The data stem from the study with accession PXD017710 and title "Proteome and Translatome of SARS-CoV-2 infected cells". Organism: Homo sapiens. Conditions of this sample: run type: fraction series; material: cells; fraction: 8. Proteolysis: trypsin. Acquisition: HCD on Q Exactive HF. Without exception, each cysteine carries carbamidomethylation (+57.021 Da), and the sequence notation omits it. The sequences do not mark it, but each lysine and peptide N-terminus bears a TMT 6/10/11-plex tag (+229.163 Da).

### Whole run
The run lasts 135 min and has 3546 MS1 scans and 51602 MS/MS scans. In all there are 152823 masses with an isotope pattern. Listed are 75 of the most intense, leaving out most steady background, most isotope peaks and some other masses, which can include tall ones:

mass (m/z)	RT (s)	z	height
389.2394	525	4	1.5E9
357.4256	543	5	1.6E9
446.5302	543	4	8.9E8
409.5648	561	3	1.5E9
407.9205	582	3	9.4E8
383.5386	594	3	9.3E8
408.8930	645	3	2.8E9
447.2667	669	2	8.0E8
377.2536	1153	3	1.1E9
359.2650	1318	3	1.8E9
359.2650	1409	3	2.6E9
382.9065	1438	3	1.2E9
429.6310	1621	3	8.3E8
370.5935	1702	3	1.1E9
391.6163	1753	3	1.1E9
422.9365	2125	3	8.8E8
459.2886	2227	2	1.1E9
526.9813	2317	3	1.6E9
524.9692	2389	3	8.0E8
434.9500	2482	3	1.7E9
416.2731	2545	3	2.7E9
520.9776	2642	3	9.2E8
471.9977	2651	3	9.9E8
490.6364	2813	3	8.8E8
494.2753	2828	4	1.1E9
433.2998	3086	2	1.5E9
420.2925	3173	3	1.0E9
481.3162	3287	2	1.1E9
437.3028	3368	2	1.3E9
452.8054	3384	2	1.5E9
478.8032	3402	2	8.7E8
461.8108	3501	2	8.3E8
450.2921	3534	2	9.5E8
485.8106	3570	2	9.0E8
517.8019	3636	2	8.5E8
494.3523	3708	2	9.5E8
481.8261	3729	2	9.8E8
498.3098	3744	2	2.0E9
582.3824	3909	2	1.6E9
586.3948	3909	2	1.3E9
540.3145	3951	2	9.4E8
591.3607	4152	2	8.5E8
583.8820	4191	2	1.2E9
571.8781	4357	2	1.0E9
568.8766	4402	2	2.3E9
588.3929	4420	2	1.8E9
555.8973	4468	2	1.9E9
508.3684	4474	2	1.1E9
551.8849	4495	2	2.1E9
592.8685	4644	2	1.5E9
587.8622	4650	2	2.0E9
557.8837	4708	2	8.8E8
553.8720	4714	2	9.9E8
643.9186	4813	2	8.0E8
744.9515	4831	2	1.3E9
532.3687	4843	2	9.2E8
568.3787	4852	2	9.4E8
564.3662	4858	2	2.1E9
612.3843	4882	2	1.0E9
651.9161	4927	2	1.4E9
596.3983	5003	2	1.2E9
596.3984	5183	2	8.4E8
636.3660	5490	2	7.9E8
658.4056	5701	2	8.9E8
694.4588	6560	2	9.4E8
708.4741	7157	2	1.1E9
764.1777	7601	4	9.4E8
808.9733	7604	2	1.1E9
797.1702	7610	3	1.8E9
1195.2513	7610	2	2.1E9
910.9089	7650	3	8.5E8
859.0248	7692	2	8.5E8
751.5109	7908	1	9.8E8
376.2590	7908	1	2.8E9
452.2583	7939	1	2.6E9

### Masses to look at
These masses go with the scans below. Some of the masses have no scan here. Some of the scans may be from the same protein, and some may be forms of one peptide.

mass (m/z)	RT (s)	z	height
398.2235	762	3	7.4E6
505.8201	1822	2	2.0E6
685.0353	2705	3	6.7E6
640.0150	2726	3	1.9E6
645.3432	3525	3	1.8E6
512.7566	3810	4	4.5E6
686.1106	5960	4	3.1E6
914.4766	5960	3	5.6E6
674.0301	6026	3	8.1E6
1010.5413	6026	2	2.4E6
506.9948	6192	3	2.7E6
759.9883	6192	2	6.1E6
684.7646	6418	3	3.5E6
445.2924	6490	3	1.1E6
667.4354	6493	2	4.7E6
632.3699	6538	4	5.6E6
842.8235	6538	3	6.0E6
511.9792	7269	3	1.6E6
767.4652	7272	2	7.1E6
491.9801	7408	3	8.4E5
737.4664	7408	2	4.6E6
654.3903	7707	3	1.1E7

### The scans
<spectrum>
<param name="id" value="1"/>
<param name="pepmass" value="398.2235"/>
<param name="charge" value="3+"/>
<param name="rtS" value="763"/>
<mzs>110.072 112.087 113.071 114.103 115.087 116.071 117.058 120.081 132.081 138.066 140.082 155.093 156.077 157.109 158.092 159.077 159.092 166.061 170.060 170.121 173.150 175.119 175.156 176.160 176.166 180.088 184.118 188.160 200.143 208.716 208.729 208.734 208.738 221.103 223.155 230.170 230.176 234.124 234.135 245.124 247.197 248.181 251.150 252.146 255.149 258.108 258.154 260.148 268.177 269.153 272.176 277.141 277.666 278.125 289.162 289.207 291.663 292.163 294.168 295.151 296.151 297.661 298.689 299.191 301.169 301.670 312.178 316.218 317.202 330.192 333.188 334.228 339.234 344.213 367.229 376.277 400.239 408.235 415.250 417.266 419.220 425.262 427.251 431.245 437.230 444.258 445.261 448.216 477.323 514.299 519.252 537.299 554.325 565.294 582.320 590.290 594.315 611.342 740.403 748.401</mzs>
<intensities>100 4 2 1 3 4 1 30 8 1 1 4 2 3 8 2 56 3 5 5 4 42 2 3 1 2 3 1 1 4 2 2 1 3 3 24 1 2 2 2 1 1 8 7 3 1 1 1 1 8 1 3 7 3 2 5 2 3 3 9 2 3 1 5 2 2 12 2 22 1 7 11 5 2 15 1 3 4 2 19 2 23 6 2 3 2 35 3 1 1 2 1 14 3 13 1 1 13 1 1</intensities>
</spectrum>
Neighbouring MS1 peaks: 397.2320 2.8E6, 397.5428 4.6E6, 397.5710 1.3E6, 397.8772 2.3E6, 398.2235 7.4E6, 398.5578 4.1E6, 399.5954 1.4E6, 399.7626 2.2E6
Interpreted peaks: 175.119 = y1 +R; 312.178 = y2 +H; 425.262 = y3 +L; 611.342 = y4 +W; 748.401 = y5 +H; 317.202 = b1 +S; 445.261 = b2 +Q; 582.320 = b3 +H; 291.663 = b3(2+); 157.109 = y1-H2O; 158.092 = y1-NH3; 294.168 = y2-H2O; 295.151 = y2-NH3; 408.235 = y3-NH3; 594.315 = y4-NH3; 297.661 = y4-NH3(2+); 427.251 = b2-H2O; 565.294 = b3-NH3; 289.207 = a1; 417.266 = a2; 554.325 = a3; 223.155 = internal LH-CO; 251.150 = internal LH; 437.230 = internal HWL; 110.072 = H immonium; 112.087 = R-NH3 immonium; 159.092 = W immonium; 230.170 = intact tag
Proposed sequence: SQHWLHR
ID confidence: 0.99
Competing matches: n/a
From: G-patch domain and KOW motifs-containing protein (GPKOW, Q92917)

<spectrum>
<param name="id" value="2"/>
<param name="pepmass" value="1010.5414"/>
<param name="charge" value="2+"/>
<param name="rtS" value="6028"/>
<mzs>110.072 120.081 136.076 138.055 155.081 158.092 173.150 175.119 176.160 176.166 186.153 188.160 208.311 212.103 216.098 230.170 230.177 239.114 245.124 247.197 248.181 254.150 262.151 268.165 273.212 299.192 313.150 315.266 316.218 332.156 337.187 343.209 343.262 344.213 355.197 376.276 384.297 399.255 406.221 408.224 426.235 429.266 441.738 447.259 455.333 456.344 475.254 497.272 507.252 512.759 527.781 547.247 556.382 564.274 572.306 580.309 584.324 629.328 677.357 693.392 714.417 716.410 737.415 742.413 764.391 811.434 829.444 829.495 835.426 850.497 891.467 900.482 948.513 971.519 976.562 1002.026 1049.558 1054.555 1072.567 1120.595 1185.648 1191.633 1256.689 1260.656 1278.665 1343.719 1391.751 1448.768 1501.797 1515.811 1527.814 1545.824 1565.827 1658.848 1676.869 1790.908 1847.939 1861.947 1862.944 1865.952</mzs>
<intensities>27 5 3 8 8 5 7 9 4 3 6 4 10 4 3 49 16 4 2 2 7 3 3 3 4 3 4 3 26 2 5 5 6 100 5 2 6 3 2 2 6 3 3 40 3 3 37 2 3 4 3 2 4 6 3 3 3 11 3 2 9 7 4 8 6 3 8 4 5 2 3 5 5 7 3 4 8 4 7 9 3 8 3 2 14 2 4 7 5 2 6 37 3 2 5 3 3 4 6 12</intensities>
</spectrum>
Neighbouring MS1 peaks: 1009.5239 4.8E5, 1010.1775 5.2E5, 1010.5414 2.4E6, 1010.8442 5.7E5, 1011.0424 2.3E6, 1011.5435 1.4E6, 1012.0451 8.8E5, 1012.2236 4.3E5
Interpreted peaks: 175.119 = y1 +R; 262.151 = y2 +S; 507.252 = y5 +GTS; 564.274 = y6 +G; 677.357 = y7 +L; 764.391 = y8 +S; 835.426 = y9 +A; 948.513 = y10 +L; 1049.558 = y11 +T; 1120.595 = y12 +A; 1191.633 = y13 +A; 1278.665 = y14 +S; 1391.751 = y15 +L; 1448.768 = y16 +G; 1545.824 = y17 +P; 1676.869 = y18 +M; 344.213 = b1 +N; 475.254 = b2 +M; 572.306 = b3 +P; 629.328 = b4 +G; 742.413 = b5 +L; 829.444 = b6 +S; 900.482 = b7 +A; 971.519 = b8 +A; 1072.567 = b9 +T; 1185.648 = b10 +L; 1256.689 = b11 +A; 1343.719 = b12 +S; 158.092 = y1-NH3; 245.124 = y2-NH3; 332.156 = y3-NH3; 547.247 = y6-NH3; 1260.656 = y14-H2O; 1527.814 = y17-H2O; 1658.848 = y18-H2O; 811.434 = b6-H2O; 1054.555 = b9-H2O; 316.218 = a1; 447.259 = a2; 714.417 = a5; 1002.026 = precursor-NH3(2+); 155.081 = internal PG; 216.098 = internal GGT; 268.165 = internal PGL; 355.197 = internal PGLS; 426.235 = internal PGLSA; 497.272 = internal PGLSAA; 230.170 = intact tag
Proposed sequence: NMPGLSAATLASLGGTSSR
ID confidence: 0.99
Competing matches: n/a
From: Leucine-rich repeat flightless-interacting protein 1 (LRRFIP1, Q32MZ4)

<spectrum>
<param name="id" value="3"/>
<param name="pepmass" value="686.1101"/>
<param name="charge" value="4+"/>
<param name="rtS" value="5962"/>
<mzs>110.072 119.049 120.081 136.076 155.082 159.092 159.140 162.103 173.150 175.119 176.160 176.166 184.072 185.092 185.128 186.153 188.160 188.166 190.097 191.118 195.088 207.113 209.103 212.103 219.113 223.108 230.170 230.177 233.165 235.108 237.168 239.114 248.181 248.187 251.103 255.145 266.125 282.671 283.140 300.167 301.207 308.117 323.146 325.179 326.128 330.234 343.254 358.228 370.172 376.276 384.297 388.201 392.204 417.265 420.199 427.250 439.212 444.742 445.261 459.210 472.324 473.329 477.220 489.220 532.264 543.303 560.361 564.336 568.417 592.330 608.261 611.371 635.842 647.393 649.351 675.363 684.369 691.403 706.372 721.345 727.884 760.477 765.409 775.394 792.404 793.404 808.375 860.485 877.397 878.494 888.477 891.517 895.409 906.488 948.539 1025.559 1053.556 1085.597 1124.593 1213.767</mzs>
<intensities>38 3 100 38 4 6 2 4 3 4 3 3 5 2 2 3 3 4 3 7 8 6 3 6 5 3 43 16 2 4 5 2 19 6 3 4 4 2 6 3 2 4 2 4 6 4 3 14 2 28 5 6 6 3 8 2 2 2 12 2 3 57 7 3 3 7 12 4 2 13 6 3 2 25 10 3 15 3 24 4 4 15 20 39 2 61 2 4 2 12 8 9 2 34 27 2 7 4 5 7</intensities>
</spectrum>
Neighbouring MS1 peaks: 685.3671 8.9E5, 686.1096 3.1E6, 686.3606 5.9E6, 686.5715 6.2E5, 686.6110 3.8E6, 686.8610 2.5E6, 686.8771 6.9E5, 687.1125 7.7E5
Interpreted peaks: 376.276 = y1 +K; 473.329 = y2 +P; 237.168 = y2(2+); 560.361 = y3 +S; 647.393 = y4 +S; 760.477 = y5 +L; 891.517 = y6 +M; 948.539 = y7 +G; 1085.597 = y8 +H; 543.303 = y8(2+); 635.842 = y11(2+) +GGA; 684.369 = y12(2+) +P; 727.884 = y13(2+) +S; 358.228 = b1 +Q; 445.261 = b2 +S; 592.330 = b3 +F; 649.351 = b4 +G; 706.372 = b5 +G; 793.404 = b6 +S; 906.488 = b7 +L; 1053.556 = b8 +F; 1124.593 = b9 +A; 675.363 = y12-H2O(2+); 427.250 = b2-H2O; 775.394 = b6-H2O; 888.477 = b7-H2O; 330.234 = a1; 417.265 = a2; 564.336 = a3; 765.409 = a6; 878.494 = a7; 1025.559 = a8; 155.082 = internal PG; 185.092 = internal SP; 191.118 = internal FA-CO; 195.088 = internal HG; 207.113 = internal SF-CO; 209.103 = internal AH; 212.103 = internal PGG; 219.113 = internal FA; 223.108 = internal YS-CO; 235.108 = internal SF; 251.103 = internal YS; 266.125 = internal GAH; 283.140 = internal PGGA; 323.146 = internal GGAH; 326.128 = internal HGM; 420.199 = internal PGGAH; 439.212 = internal HGML; 477.220 = internal PGGAHG; 110.072 = H immonium; 120.081 = F immonium; 136.076 = Y immonium; 230.170 = intact tag
Proposed sequence: QSFGGSLFAYSPGGAHGMLSSPK
ID confidence: 0.99
Competing matches: n/a
From: AT-rich interactive domain-containing protein 3A (ARID3A, Q99856)

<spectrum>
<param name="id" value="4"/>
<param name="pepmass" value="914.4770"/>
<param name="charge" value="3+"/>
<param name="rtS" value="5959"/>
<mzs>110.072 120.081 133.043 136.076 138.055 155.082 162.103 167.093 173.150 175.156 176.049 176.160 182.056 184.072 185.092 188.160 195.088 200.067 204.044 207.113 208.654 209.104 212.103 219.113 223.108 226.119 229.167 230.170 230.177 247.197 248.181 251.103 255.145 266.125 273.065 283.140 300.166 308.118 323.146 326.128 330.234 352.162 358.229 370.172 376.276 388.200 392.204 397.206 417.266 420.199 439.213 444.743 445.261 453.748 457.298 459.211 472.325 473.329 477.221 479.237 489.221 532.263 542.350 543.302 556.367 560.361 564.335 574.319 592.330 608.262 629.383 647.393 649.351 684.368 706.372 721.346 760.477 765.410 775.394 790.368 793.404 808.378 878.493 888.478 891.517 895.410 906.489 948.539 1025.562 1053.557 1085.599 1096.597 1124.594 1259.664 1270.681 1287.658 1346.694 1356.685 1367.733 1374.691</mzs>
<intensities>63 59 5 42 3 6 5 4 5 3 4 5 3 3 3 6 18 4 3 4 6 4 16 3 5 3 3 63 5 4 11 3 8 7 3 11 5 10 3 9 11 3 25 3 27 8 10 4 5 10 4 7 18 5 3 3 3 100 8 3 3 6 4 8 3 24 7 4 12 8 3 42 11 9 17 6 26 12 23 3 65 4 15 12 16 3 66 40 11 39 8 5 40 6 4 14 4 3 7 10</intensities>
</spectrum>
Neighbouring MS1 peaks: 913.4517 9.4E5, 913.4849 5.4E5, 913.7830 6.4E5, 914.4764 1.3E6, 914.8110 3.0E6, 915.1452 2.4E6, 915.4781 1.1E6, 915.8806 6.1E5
The same neutral mass as scan 3, in a different charge state and at about the same time. Shared peaks include that scan's y3, y4, y5, y6, y7, y8, y8(2+) and y12(2+).
Interpreted peaks: 376.276 = y1 +K; 473.329 = y2 +P; 560.361 = y3 +S; 647.393 = y4 +S; 760.477 = y5 +L; 891.517 = y6 +M; 948.539 = y7 +G; 1085.599 = y8 +H; 543.302 = y8(2+); 1270.681 = y11 +GGA; 1367.733 = y12 +P; 684.368 = y12(2+); 358.229 = b1 +Q; 445.261 = b2 +S; 592.330 = b3 +F; 649.351 = b4 +G; 706.372 = b5 +G; 793.404 = b6 +S; 906.489 = b7 +L; 1053.557 = b8 +F; 1124.594 = b9 +A; 1287.658 = b10 +Y; 1374.691 = b11 +S; 542.350 = y3-H2O; 629.383 = y4-H2O; 574.319 = b3-H2O; 775.394 = b6-H2O; 888.478 = b7-H2O; 1356.685 = b11-H2O; 330.234 = a1; 417.266 = a2; 564.335 = a3; 765.410 = a6; 878.493 = a7; 1025.562 = a8; 1096.597 = a9; 1259.664 = a10; 1346.694 = a11; 155.082 = internal PG; 167.093 = internal HG-CO; 185.092 = internal SP; 195.088 = internal HG; 209.104 = internal AH; 212.103 = internal PGG; 219.113 = internal FA; 223.108 = internal YS-CO; 251.103 = internal YS; 266.125 = internal GAH; 283.140 = internal PGGA; 323.146 = internal GGAH; 326.128 = internal HGM; 420.199 = internal PGGAH; 439.213 = internal HGML; 477.221 = internal PGGAHG; 110.072 = H immonium; 120.081 = F immonium; 136.076 = Y immonium; 230.170 = intact tag
Proposed sequence: QSFGGSLFAYSPGGAHGMLSSPK
ID confidence: 0.99
Competing matches: n/a
From: AT-rich interactive domain-containing protein 3A (ARID3A, Q99856)

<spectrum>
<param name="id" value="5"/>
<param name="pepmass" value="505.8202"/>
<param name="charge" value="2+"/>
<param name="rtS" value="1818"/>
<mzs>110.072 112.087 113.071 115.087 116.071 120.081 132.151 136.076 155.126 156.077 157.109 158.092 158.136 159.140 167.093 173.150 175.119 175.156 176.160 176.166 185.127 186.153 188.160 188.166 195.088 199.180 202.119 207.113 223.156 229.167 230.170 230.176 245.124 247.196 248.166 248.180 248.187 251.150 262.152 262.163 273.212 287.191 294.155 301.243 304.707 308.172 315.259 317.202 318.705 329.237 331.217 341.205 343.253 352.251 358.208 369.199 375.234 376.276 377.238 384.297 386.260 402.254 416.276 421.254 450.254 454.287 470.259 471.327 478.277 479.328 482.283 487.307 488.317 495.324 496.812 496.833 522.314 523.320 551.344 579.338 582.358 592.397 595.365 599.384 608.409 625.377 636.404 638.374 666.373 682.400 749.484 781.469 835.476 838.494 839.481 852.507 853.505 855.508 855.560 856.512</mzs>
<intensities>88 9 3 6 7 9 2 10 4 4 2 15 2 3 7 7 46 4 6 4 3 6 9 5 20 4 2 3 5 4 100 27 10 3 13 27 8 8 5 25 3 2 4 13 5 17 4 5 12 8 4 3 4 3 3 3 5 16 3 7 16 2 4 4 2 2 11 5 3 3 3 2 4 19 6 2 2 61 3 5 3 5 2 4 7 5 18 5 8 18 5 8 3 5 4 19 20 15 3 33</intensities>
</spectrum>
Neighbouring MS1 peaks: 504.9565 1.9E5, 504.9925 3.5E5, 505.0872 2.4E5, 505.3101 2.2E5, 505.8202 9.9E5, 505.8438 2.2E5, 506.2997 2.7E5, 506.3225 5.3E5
Interpreted peaks: 175.119 = y1 +R; 262.152 = y2 +S; 375.234 = y3 +L; 488.317 = y4 +L; 625.377 = y5 +H; 682.400 = y6 +G; 329.237 = b1 +V; 386.260 = b2 +G; 523.320 = b3 +H; 636.404 = b4 +L; 318.705 = b4(2+); 749.484 = b5 +L; 157.109 = y1-H2O; 158.092 = y1-NH3; 245.124 = y2-NH3; 358.208 = y3-NH3; 301.243 = a1; 495.324 = a3; 608.409 = a4; 496.812 = precursor-H2O(2+); 308.172 = internal GHL; 421.254 = internal GHLL; 110.072 = H immonium; 112.087 = R-NH3 immonium; 230.170 = intact tag
Proposed sequence: VGHLLSR
ID confidence: 0.99
Competing matches: n/a
From: G-patch domain and KOW motifs-containing protein (GPKOW, Q92917)

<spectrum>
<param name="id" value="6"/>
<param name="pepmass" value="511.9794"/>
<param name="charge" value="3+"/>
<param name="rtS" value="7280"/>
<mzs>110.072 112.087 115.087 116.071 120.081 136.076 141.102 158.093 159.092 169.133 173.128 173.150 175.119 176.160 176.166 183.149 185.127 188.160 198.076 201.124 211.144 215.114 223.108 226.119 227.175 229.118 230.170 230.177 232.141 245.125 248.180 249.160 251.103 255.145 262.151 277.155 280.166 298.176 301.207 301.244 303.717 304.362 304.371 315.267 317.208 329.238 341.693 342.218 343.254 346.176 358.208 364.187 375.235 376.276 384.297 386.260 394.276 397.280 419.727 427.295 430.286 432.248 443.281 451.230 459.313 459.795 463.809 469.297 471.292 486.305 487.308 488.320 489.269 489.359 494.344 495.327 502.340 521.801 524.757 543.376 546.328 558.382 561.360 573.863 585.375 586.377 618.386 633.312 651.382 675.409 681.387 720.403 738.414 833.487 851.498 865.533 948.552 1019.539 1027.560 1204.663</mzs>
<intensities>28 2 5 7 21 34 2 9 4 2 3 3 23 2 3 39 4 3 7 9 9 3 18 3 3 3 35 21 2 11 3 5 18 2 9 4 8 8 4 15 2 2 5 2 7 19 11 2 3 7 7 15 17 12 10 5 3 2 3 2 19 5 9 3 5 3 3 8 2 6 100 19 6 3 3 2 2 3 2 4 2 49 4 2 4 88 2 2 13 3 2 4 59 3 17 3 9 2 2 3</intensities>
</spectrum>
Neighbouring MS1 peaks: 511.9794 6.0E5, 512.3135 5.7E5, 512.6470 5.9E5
Interpreted peaks: 175.119 = y1 +R; 262.151 = y2 +S; 375.235 = y3 +L; 488.320 = y4 +L; 651.382 = y5 +Y; 738.414 = y6 +S; 851.498 = y7 +L; 948.552 = y8 +P; 329.238 = b1 +V; 430.286 = b2 +T; 487.308 = b3 +G; 586.377 = b4 +V; 158.093 = y1-NH3; 245.125 = y2-NH3; 358.208 = y3-NH3; 471.292 = y4-NH3; 720.403 = y6-H2O; 833.487 = y7-H2O; 469.297 = b3-H2O; 865.533 = b7-H2O; 301.244 = a1; 459.313 = a3; 558.382 = a4; 173.128 = internal LS-CO; 183.149 = internal PL-CO; 201.124 = internal LS; 211.144 = internal PL; 223.108 = internal SY-CO; 227.175 = internal LL; 249.160 = internal YL-CO; 251.103 = internal SY; 277.155 = internal YL; 280.166 = internal PLS-H2O; 298.176 = internal PLS; 346.176 = internal LSY-H2O; 364.187 = internal LSY; 112.087 = R-NH3 immonium; 136.076 = Y immonium; 230.170 = intact tag
Proposed sequence: VTGVPLSYLLSR
ID confidence: 0.99
Competing matches: n/a
From: DNA polymerase delta catalytic subunit (POLD1, P28340)

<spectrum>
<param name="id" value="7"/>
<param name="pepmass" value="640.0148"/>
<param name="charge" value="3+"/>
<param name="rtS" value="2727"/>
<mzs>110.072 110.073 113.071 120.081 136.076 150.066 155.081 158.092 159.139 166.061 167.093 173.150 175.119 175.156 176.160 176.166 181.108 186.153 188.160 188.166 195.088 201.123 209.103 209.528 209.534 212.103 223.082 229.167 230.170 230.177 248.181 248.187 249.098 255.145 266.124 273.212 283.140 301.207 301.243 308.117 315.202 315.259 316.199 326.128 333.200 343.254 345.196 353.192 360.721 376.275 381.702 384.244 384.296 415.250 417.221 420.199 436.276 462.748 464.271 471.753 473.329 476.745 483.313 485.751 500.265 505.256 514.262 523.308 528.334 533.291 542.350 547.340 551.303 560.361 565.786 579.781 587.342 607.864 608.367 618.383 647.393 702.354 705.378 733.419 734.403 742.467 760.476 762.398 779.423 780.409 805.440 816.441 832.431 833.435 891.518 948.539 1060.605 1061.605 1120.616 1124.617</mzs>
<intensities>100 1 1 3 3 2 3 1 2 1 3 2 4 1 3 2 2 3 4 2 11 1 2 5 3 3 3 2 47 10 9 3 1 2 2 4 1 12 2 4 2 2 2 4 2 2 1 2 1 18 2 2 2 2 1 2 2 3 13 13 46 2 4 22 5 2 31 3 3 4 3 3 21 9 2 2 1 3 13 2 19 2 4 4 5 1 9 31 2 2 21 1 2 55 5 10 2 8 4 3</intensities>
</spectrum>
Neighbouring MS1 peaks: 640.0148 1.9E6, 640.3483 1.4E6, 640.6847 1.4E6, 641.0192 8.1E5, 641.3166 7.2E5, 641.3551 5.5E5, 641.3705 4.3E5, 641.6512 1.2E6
Compared with scan 4, the neutral mass is about 823.39 Da lighter. Recurring here: scan 4's y1, y2, y3, y4, y5, y6 and y7. Moved by the same mass: that scan's b9 to 301.207 (b1 here), b10 to 464.271 (b2 here), b11 to 551.303 (b3 here).
Interpreted peaks: 376.275 = y1 +K; 473.329 = y2 +P; 560.361 = y3 +S; 647.393 = y4 +S; 760.476 = y5 +L; 891.518 = y6 +M; 948.539 = y7 +G; 301.207 = b1 +A; 464.271 = b2 +Y; 551.303 = b3 +S; 705.378 = b5 +PG; 762.398 = b6 +G; 833.435 = b7 +A; 485.751 = b8(2+) +H; 514.262 = b9(2+) +G; 579.781 = b10(2+) +M; 542.350 = y3-H2O; 742.467 = y5-H2O; 533.291 = b3-H2O; 476.745 = b8-H2O(2+); 505.256 = b9-H2O(2+); 273.212 = a1; 436.276 = a2; 523.308 = a3; 734.403 = a6; 805.440 = a7; 155.081 = internal PG; 167.093 = internal HG-CO; 181.108 = internal AH-CO; 195.088 = internal HG; 201.123 = internal LS; 209.103 = internal AH; 212.103 = internal PGG; 266.124 = internal GAH; 283.140 = internal PGGA; 326.128 = internal HGM; 420.199 = internal PGGAH; 110.072 = H immonium; 136.076 = Y immonium; 230.170 = intact tag
Proposed sequence: AYSPGGAHGMLSSPK
ID confidence: 0.99
Competing matches: n/a
From: AT-rich interactive domain-containing protein 3A (ARID3A, Q99856)

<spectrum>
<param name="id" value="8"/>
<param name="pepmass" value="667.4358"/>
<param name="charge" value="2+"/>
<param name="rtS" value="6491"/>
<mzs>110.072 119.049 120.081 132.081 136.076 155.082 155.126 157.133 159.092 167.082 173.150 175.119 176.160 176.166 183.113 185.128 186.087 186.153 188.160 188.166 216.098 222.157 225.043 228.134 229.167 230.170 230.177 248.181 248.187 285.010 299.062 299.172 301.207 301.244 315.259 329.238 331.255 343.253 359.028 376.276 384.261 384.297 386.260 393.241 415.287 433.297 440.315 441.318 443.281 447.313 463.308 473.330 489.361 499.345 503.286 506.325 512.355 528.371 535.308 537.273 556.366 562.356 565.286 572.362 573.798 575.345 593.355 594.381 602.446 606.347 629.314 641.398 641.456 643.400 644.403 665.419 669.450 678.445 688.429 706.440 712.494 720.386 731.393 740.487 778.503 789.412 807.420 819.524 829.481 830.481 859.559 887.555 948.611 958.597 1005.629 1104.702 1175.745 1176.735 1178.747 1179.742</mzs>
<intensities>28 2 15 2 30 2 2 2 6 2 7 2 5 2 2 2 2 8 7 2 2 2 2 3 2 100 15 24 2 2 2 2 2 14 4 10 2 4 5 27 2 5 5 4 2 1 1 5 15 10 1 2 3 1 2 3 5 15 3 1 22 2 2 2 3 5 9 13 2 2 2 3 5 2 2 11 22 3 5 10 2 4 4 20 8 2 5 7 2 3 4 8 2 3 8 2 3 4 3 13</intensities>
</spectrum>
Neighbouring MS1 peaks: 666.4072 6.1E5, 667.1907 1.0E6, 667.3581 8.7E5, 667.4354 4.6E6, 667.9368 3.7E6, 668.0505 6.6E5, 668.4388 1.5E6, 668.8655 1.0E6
Interpreted peaks: 376.276 = y1 +K; 447.313 = y2 +A; 594.381 = y3 +F; 665.419 = y4 +A; 778.503 = y5 +L; 948.611 = y7 +GL; 1005.629 = y8 +G; 329.238 = b1 +V; 386.260 = b2 +G; 443.281 = b3 +G; 556.366 = b4 +L; 669.450 = b5 +L; 740.487 = b6 +A; 887.555 = b7 +F; 958.597 = b8 +A; 301.244 = a1; 415.287 = a3; 528.371 = a4; 641.456 = a5; 712.494 = a6; 859.559 = a7; 228.134 = internal GGL; 120.081 = F immonium; 230.170 = intact tag
Proposed sequence: VGGLLAFAK
ID confidence: 0.99
Competing matches: n/a
From: DNA polymerase delta catalytic subunit (POLD1, P28340)

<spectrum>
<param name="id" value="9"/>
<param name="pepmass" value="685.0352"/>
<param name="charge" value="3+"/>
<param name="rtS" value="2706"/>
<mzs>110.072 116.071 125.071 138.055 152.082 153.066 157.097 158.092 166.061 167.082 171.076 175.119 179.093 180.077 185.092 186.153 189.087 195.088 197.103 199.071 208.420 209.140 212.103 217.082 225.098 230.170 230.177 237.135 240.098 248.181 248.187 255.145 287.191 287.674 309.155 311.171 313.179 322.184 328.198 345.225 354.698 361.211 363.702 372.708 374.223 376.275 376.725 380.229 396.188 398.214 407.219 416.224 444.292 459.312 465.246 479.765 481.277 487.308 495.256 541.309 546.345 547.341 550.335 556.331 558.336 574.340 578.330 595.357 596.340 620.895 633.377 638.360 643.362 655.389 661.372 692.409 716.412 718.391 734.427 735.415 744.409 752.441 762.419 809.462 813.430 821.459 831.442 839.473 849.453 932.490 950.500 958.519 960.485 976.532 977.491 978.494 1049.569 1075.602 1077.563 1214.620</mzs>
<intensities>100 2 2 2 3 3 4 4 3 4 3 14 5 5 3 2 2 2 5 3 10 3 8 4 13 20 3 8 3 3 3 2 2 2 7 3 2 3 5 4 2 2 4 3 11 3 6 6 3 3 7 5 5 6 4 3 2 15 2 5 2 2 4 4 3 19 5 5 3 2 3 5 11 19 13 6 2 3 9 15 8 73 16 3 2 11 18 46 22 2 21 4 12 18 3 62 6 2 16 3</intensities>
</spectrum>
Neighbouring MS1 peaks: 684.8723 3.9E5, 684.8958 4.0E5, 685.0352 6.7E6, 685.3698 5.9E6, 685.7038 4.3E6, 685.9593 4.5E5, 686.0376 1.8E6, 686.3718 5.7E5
Interpreted peaks: 175.119 = y1 +R; 345.225 = y3 +GL; 444.292 = y4 +V; 558.336 = y5 +N; 655.389 = y6 +P; 328.198 = y6(2+); 752.441 = y7 +P; 376.725 = y7(2+); 839.473 = y8 +S; 976.532 = y9 +H; 1075.602 = y10 +V; 287.191 = b1 +G; 374.223 = b2 +S; 487.308 = b3 +I; 574.340 = b4 +S; 661.372 = b5 +S; 762.419 = b6 +T; 849.453 = b7 +S; 978.494 = b8 +E; 1077.563 = b9 +V; 1214.620 = b10 +H; 158.092 = y1-NH3; 541.309 = y5-NH3; 638.360 = y6-NH3; 735.415 = y7-NH3; 821.459 = y8-H2O; 958.519 = y9-H2O; 479.765 = y9-H2O(2+); 556.331 = b4-H2O; 643.362 = b5-H2O; 744.409 = b6-H2O; 831.442 = b7-H2O; 960.485 = b8-H2O; 459.312 = a3; 546.345 = a4; 633.377 = a5; 734.427 = a6; 950.500 = a8; 1049.569 = a9; 157.097 = internal VG; 167.082 = internal SP-H2O; 171.076 = internal ST-H2O; 185.092 = internal SP; 189.087 = internal ST; 197.103 = internal HS-CO; 199.071 = internal SE-H2O; 209.140 = internal VH-CO; 212.103 = internal PN; 217.082 = internal SE; 225.098 = internal HS; 237.135 = internal VH; 309.155 = internal PPN; 311.171 = internal PNV; 396.188 = internal SPPN; 465.246 = internal PPNVG; 481.277 = internal PNVGL; 578.330 = internal PPNVGL; 110.072 = H immonium; 230.170 = intact tag
Proposed sequence: GSISSTSEVHSPPNVGLR
ID confidence: 0.99
Competing matches: n/a
From: PH-interacting protein (PHIP, Q8WWQ0)

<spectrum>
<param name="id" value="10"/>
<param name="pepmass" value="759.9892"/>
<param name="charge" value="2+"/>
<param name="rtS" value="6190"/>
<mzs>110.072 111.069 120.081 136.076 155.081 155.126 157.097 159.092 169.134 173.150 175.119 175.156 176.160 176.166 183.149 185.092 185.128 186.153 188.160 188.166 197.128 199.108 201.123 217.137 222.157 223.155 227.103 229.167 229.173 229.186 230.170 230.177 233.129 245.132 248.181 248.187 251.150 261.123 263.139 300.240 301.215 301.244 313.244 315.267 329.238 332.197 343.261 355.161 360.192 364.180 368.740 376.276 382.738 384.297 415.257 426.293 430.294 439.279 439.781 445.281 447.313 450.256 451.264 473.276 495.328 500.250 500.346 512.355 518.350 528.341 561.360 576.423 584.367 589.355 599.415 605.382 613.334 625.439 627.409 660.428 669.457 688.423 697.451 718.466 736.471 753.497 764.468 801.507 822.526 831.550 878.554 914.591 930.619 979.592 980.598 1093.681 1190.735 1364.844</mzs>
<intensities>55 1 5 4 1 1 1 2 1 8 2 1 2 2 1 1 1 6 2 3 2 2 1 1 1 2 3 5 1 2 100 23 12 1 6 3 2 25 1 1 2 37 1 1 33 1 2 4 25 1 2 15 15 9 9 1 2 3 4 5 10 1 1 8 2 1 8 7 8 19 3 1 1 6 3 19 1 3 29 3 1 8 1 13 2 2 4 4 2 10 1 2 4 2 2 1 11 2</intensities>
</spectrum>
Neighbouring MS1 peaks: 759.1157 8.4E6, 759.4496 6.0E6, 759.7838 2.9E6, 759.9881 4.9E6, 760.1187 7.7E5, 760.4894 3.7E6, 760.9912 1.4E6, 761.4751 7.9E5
Interpreted peaks: 376.276 = y1 +K; 447.313 = y2 +A; 518.350 = y3 +A; 605.382 = y4 +S; 718.466 = y5 +I; 831.550 = y6 +I; 930.619 = y7 +V; 1093.681 = y8 +Y; 1190.735 = y9 +P; 329.238 = b1 +V; 426.293 = b2 +P; 589.355 = b3 +Y; 688.423 = b4 +V; 801.507 = b5 +I; 914.591 = b6 +I; 301.244 = a1; 561.360 = a3; 660.428 = a4; 360.192 = internal PYV; 473.276 = internal PYVI; 136.076 = Y immonium; 230.170 = intact tag
Proposed sequence: VPYVIISAAK
ID confidence: 0.99
Competing matches: n/a
From: DNA polymerase delta catalytic subunit (POLD1, P28340)

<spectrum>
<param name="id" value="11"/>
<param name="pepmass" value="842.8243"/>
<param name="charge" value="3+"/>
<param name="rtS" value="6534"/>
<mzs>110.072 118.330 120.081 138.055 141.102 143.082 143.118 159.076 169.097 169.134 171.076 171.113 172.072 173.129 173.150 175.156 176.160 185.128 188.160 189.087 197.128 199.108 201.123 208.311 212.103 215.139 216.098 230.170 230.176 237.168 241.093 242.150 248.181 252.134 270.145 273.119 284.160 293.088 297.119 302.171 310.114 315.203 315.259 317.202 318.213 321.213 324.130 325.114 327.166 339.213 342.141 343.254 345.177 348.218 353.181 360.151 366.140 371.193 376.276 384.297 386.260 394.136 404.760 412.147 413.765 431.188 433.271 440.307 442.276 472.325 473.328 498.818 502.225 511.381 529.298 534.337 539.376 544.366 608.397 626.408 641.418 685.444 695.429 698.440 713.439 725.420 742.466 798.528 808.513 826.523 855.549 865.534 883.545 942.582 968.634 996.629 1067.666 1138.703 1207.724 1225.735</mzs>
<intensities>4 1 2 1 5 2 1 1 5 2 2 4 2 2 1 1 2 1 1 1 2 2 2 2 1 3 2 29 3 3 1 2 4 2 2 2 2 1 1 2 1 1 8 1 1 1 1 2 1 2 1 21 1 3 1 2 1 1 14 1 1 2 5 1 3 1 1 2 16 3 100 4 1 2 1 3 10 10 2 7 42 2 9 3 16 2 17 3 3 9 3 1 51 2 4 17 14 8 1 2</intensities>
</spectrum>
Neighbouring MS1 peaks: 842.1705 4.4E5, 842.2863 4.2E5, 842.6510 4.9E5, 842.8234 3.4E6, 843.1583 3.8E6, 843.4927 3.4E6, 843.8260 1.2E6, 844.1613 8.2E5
Interpreted peaks: 376.276 = y1 +K; 473.328 = y2 +P; 237.168 = y2(2+); 544.366 = y3 +A; 641.418 = y4 +P; 321.213 = y4(2+); 742.466 = y5 +T; 855.549 = y6 +I; 942.582 = y7 +S; 343.254 = b1 +L; 440.307 = b2 +P; 539.376 = b3 +V; 626.408 = b4 +S; 713.439 = b5 +S; 826.523 = b6 +L; 883.545 = b7 +G; 996.629 = b8 +L; 1067.666 = b9 +A; 1138.703 = b10 +A; 1225.735 = b11 +S; 608.397 = b4-H2O; 695.429 = b5-H2O; 808.513 = b6-H2O; 865.534 = b7-H2O; 1207.724 = b11-H2O; 315.259 = a1; 511.381 = a3; 685.444 = a5; 798.528 = a6; 968.634 = a8; 141.102 = internal PA-CO; 143.082 = internal AA; 143.118 = internal LG-CO; 159.076 = internal AS; 169.097 = internal PA; 169.134 = internal PV-CO; 171.076 = internal ST-H2O; 171.113 = internal LG; 172.072 = internal NG; 173.129 = internal SL-CO; 185.128 = internal LA; 189.087 = internal ST; 197.128 = internal PV; 199.108 = internal TP; 201.123 = internal SL; 215.139 = internal IT; 216.098 = internal TN; 242.150 = internal GLA; 252.134 = internal TPA-H2O; 270.145 = internal TPA; 273.119 = internal TNG; 284.160 = internal PVS; 302.171 = internal SIT; 345.177 = internal SSLG; 360.151 = internal STNG; 371.193 = internal PVSS; 230.170 = intact tag
Proposed sequence: LPVSSLGLAASTNGSSITPAPK
ID confidence: 0.99
Competing matches: n/a
From: AT-rich interactive domain-containing protein 3A (ARID3A, Q99856)

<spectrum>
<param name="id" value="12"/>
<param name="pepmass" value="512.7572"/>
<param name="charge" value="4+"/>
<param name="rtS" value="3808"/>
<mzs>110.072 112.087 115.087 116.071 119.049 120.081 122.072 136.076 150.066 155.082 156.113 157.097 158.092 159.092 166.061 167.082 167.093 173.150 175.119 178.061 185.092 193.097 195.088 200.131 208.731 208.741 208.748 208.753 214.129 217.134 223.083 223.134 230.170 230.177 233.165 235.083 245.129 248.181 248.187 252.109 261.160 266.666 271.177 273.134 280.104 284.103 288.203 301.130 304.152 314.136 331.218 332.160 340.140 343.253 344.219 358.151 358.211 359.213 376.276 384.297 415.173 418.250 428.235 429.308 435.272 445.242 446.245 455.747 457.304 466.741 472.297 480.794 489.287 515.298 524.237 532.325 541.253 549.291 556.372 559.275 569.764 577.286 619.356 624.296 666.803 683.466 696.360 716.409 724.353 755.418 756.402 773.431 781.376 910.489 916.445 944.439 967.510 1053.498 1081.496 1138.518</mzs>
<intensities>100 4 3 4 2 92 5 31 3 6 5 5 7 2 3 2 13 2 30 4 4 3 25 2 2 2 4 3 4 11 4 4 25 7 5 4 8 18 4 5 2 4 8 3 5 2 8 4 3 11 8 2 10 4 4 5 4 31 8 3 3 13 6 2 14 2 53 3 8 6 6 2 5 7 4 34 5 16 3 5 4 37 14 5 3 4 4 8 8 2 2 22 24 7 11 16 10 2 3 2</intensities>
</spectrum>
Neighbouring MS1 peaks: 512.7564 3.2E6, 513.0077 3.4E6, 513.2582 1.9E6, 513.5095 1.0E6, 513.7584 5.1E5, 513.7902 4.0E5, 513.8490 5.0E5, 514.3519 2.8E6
Interpreted peaks: 175.119 = y1 +R; 288.203 = y2 +L; 435.272 = y3 +F; 532.325 = y4 +P; 266.666 = y4(2+); 619.356 = y5 +S; 716.409 = y6 +P; 773.431 = y7 +G; 910.489 = y8 +H; 455.747 = y8(2+); 967.510 = y9 +G; 359.213 = b1 +E; 446.245 = b2 +S; 577.286 = b3 +M; 724.353 = b4 +F; 781.376 = b5 +G; 944.439 = b6 +Y; 1081.496 = b7 +H; 541.253 = b7(2+); 1138.518 = b8 +G; 569.764 = b8(2+); 666.803 = b10(2+) +HG; 158.092 = y1-NH3; 271.177 = y2-NH3; 515.298 = y4-NH3; 755.418 = y7-H2O; 756.402 = y7-NH3; 428.235 = b2-H2O; 559.275 = b3-H2O; 331.218 = a1; 418.250 = a2; 549.291 = a3; 696.360 = a4; 916.445 = a6; 1053.498 = a7; 155.082 = internal GP; 157.097 = internal PS-CO; 167.082 = internal PS-H2O; 167.093 = internal HG-CO; 185.092 = internal PS; 195.088 = internal HG; 217.134 = internal PF-CO; 233.165 = internal FL-CO; 245.129 = internal PF; 252.109 = internal GHG; 261.160 = internal FL; 273.134 = internal YH-CO; 301.130 = internal YH; 332.160 = internal SPF; 358.151 = internal GYH; 358.211 = internal PFL; 415.173 = internal GYHG; 445.242 = internal SPFL; 110.072 = H immonium; 112.087 = R-NH3 immonium; 120.081 = F immonium; 136.076 = Y immonium; 230.170 = intact tag
Proposed sequence: ESMFGYHGHGPSPFLR
ID confidence: 0.99
Competing matches: n/a
From: DNA polymerase delta catalytic subunit (POLD1, P28340)

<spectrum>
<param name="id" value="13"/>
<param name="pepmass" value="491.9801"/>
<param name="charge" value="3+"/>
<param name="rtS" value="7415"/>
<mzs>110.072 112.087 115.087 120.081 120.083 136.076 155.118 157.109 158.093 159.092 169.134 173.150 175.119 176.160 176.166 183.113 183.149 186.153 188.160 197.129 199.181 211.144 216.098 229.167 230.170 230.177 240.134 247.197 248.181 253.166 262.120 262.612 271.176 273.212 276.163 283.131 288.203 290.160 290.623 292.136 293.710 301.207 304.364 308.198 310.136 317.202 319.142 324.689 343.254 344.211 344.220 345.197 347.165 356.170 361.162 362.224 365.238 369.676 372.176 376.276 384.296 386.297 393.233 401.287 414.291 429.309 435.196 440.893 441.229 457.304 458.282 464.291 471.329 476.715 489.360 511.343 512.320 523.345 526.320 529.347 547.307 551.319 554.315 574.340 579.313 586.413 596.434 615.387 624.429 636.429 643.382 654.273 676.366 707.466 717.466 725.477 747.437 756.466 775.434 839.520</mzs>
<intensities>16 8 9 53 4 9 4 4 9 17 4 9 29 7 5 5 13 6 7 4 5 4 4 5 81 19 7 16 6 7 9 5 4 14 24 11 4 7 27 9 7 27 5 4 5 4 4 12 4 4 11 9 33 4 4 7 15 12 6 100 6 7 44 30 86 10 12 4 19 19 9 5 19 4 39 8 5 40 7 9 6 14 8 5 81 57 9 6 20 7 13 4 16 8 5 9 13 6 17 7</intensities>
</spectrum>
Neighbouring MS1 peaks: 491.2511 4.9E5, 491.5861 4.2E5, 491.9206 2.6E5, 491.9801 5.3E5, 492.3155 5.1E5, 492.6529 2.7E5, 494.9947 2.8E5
Interpreted peaks: 376.276 = y1 +K; 489.360 = y2 +L; 586.413 = y3 +P; 293.710 = y3(2+); 393.233 = b1 +Y; 579.313 = b2 +W; 676.366 = b3 +P; 775.434 = b4 +V; 365.238 = a1; 551.319 = a2; 747.437 = a4; 136.076 = Y immonium; 159.092 = W immonium; 230.170 = intact tag
Proposed sequence: YWPVIPLK
ID confidence: 0.99
Competing matches: n/a
From: Gem-associated protein 8 (GEMIN8, Q9NWZ8)

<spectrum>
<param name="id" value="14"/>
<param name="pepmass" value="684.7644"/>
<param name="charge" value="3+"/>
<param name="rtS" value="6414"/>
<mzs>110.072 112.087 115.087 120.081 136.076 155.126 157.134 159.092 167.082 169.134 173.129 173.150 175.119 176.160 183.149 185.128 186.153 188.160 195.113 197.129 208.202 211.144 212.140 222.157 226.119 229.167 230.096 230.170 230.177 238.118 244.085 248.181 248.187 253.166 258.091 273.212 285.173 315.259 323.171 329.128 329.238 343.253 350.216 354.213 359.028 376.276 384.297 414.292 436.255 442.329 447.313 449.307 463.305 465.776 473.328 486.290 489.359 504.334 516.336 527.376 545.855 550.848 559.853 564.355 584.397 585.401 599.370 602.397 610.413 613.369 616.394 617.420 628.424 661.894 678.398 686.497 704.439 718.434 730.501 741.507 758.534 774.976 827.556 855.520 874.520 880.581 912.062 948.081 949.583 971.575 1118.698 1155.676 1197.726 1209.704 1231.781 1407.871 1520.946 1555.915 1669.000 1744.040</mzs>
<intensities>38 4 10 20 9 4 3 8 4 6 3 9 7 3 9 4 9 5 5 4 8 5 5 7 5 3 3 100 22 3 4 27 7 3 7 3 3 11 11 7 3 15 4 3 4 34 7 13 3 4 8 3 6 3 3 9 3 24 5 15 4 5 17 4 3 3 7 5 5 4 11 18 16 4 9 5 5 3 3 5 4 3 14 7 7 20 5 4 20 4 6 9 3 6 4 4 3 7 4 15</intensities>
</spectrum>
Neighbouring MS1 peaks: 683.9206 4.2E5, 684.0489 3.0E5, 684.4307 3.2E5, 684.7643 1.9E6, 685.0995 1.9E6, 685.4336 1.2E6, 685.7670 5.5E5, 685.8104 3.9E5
Interpreted peaks: 376.276 = y1 +K; 447.313 = y2 +A; 504.334 = y3 +G; 617.420 = y4 +L; 730.501 = y5 +I; 827.556 = y6 +P; 1155.676 = y9 +PCA; 855.520 = y14(2+); 343.253 = b1 +L; 414.292 = b2 +A; 527.376 = b3 +L; 628.424 = b4 +T; 741.507 = b5 +L; 449.307 = b6(2+) +R; 613.369 = b9(2+) +PCA; 661.894 = b10(2+) +P; 718.434 = b11(2+) +I; 774.976 = b12(2+) +L; 610.413 = b4-H2O; 880.581 = b6-NH3; 315.259 = a1; 329.128 = internal PCA; 112.087 = R-NH3 immonium; 230.170 = intact tag
Proposed sequence: LALTLRPCAPILGAK
ID confidence: 0.99
Competing matches: n/a
From: DNA polymerase delta catalytic subunit (POLD1, P28340)

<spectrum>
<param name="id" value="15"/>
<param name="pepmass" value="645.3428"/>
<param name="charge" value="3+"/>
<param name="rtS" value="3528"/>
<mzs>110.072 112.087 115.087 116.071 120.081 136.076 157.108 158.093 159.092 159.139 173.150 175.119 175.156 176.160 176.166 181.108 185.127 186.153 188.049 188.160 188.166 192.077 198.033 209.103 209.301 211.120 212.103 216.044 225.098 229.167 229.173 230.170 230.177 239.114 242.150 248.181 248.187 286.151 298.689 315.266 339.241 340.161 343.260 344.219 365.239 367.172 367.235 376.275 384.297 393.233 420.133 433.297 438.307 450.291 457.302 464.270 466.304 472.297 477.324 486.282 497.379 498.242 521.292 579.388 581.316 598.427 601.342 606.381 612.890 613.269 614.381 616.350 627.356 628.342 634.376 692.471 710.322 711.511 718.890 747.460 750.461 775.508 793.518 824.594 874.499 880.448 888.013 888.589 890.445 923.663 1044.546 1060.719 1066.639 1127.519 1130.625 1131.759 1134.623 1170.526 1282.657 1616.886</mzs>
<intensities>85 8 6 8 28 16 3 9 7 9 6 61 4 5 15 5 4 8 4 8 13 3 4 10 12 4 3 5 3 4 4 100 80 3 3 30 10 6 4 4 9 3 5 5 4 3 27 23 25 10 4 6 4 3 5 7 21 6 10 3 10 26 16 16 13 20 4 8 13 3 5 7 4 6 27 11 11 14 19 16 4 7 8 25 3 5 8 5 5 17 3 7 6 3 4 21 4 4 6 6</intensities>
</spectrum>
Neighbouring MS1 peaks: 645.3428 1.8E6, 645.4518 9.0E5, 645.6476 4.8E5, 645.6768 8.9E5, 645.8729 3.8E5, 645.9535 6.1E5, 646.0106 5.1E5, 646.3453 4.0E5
Interpreted peaks: 175.119 = y1 +R; 498.242 = y4 +AHD; 613.269 = y5 +D; 710.322 = y6 +P; 393.233 = b1 +Y; 464.270 = b2 +A; 521.292 = b3 +G; 634.376 = b4 +L; 747.460 = b5 +L; 718.890 = b11(2+); 880.448 = b14(2+) +AHD; 157.108 = y1-H2O; 158.093 = y1-NH3; 1170.526 = y10-NH3; 365.239 = a1; 606.381 = a4; 242.150 = internal AGL; 110.072 = H immonium; 112.087 = R-NH3 immonium; 120.081 = F immonium; 136.076 = Y immonium; 230.170 = intact tag
Proposed sequence: YAGLLFSSRPDAHDR
ID confidence: 0.99
Competing matches: n/a
From: DNA polymerase delta catalytic subunit (POLD1, P28340)

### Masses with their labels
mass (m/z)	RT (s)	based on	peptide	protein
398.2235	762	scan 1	SQHWLHR	GPKOW
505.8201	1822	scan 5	VGHLLSR	GPKOW
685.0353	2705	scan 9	GSISSTSEVHSPPNVGLR	PHIP
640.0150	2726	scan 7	AYSPGGAHGMLSSPK	ARID3A
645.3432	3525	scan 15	YAGLLFSSRPDAHDR	POLD1
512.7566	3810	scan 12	ESMFGYHGHGPSPFLR	POLD1
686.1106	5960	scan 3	QSFGGSLFAYSPGGAHGMLSSPK	ARID3A
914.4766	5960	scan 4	QSFGGSLFAYSPGGAHGMLSSPK	ARID3A
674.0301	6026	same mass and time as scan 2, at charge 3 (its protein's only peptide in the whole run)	NMPGLSAATLASLGGTSSR	LRRFIP1 (rests on one peptide)
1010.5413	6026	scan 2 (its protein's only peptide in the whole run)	NMPGLSAATLASLGGTSSR	LRRFIP1 (rests on one peptide)
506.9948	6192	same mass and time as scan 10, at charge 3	VPYVIISAAK	POLD1
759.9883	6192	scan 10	VPYVIISAAK	POLD1
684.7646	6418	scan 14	LALTLRPCAPILGAK	POLD1
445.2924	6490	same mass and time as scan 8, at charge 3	VGGLLAFAK	POLD1
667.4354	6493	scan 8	VGGLLAFAK	POLD1
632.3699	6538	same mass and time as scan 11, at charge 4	LPVSSLGLAASTNGSSITPAPK	ARID3A
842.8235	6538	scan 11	LPVSSLGLAASTNGSSITPAPK	ARID3A
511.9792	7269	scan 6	VTGVPLSYLLSR	POLD1
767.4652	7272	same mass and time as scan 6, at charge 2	VTGVPLSYLLSR	POLD1
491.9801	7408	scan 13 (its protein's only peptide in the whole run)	YWPVIPLK	GEMIN8 (rests on one peptide)
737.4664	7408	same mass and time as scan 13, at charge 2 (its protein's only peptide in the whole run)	YWPVIPLK	GEMIN8 (rests on one peptide)
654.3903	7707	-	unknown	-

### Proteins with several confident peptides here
- Scans 1 and 5: 2 peptides of G-patch domain and KOW motifs-containing protein (GPKOW, Q92917). These scans cover residues 354-360 and 433-439 of its 476 residues.
- Scans 3, 4, 7 and 11: 3 peptides of AT-rich interactive domain-containing protein 3A (ARID3A, Q99856). These scans cover residues 352-396 of its 593 residues.
- Scans 6, 8, 10, 12, 14 and 15: 6 peptides of DNA polymerase delta catalytic subunit (POLD1, P28340). These scans cover residues 196-211, 353-367, 538-549, 809-823, 922-931 and 999-1007 of its 1107 residues.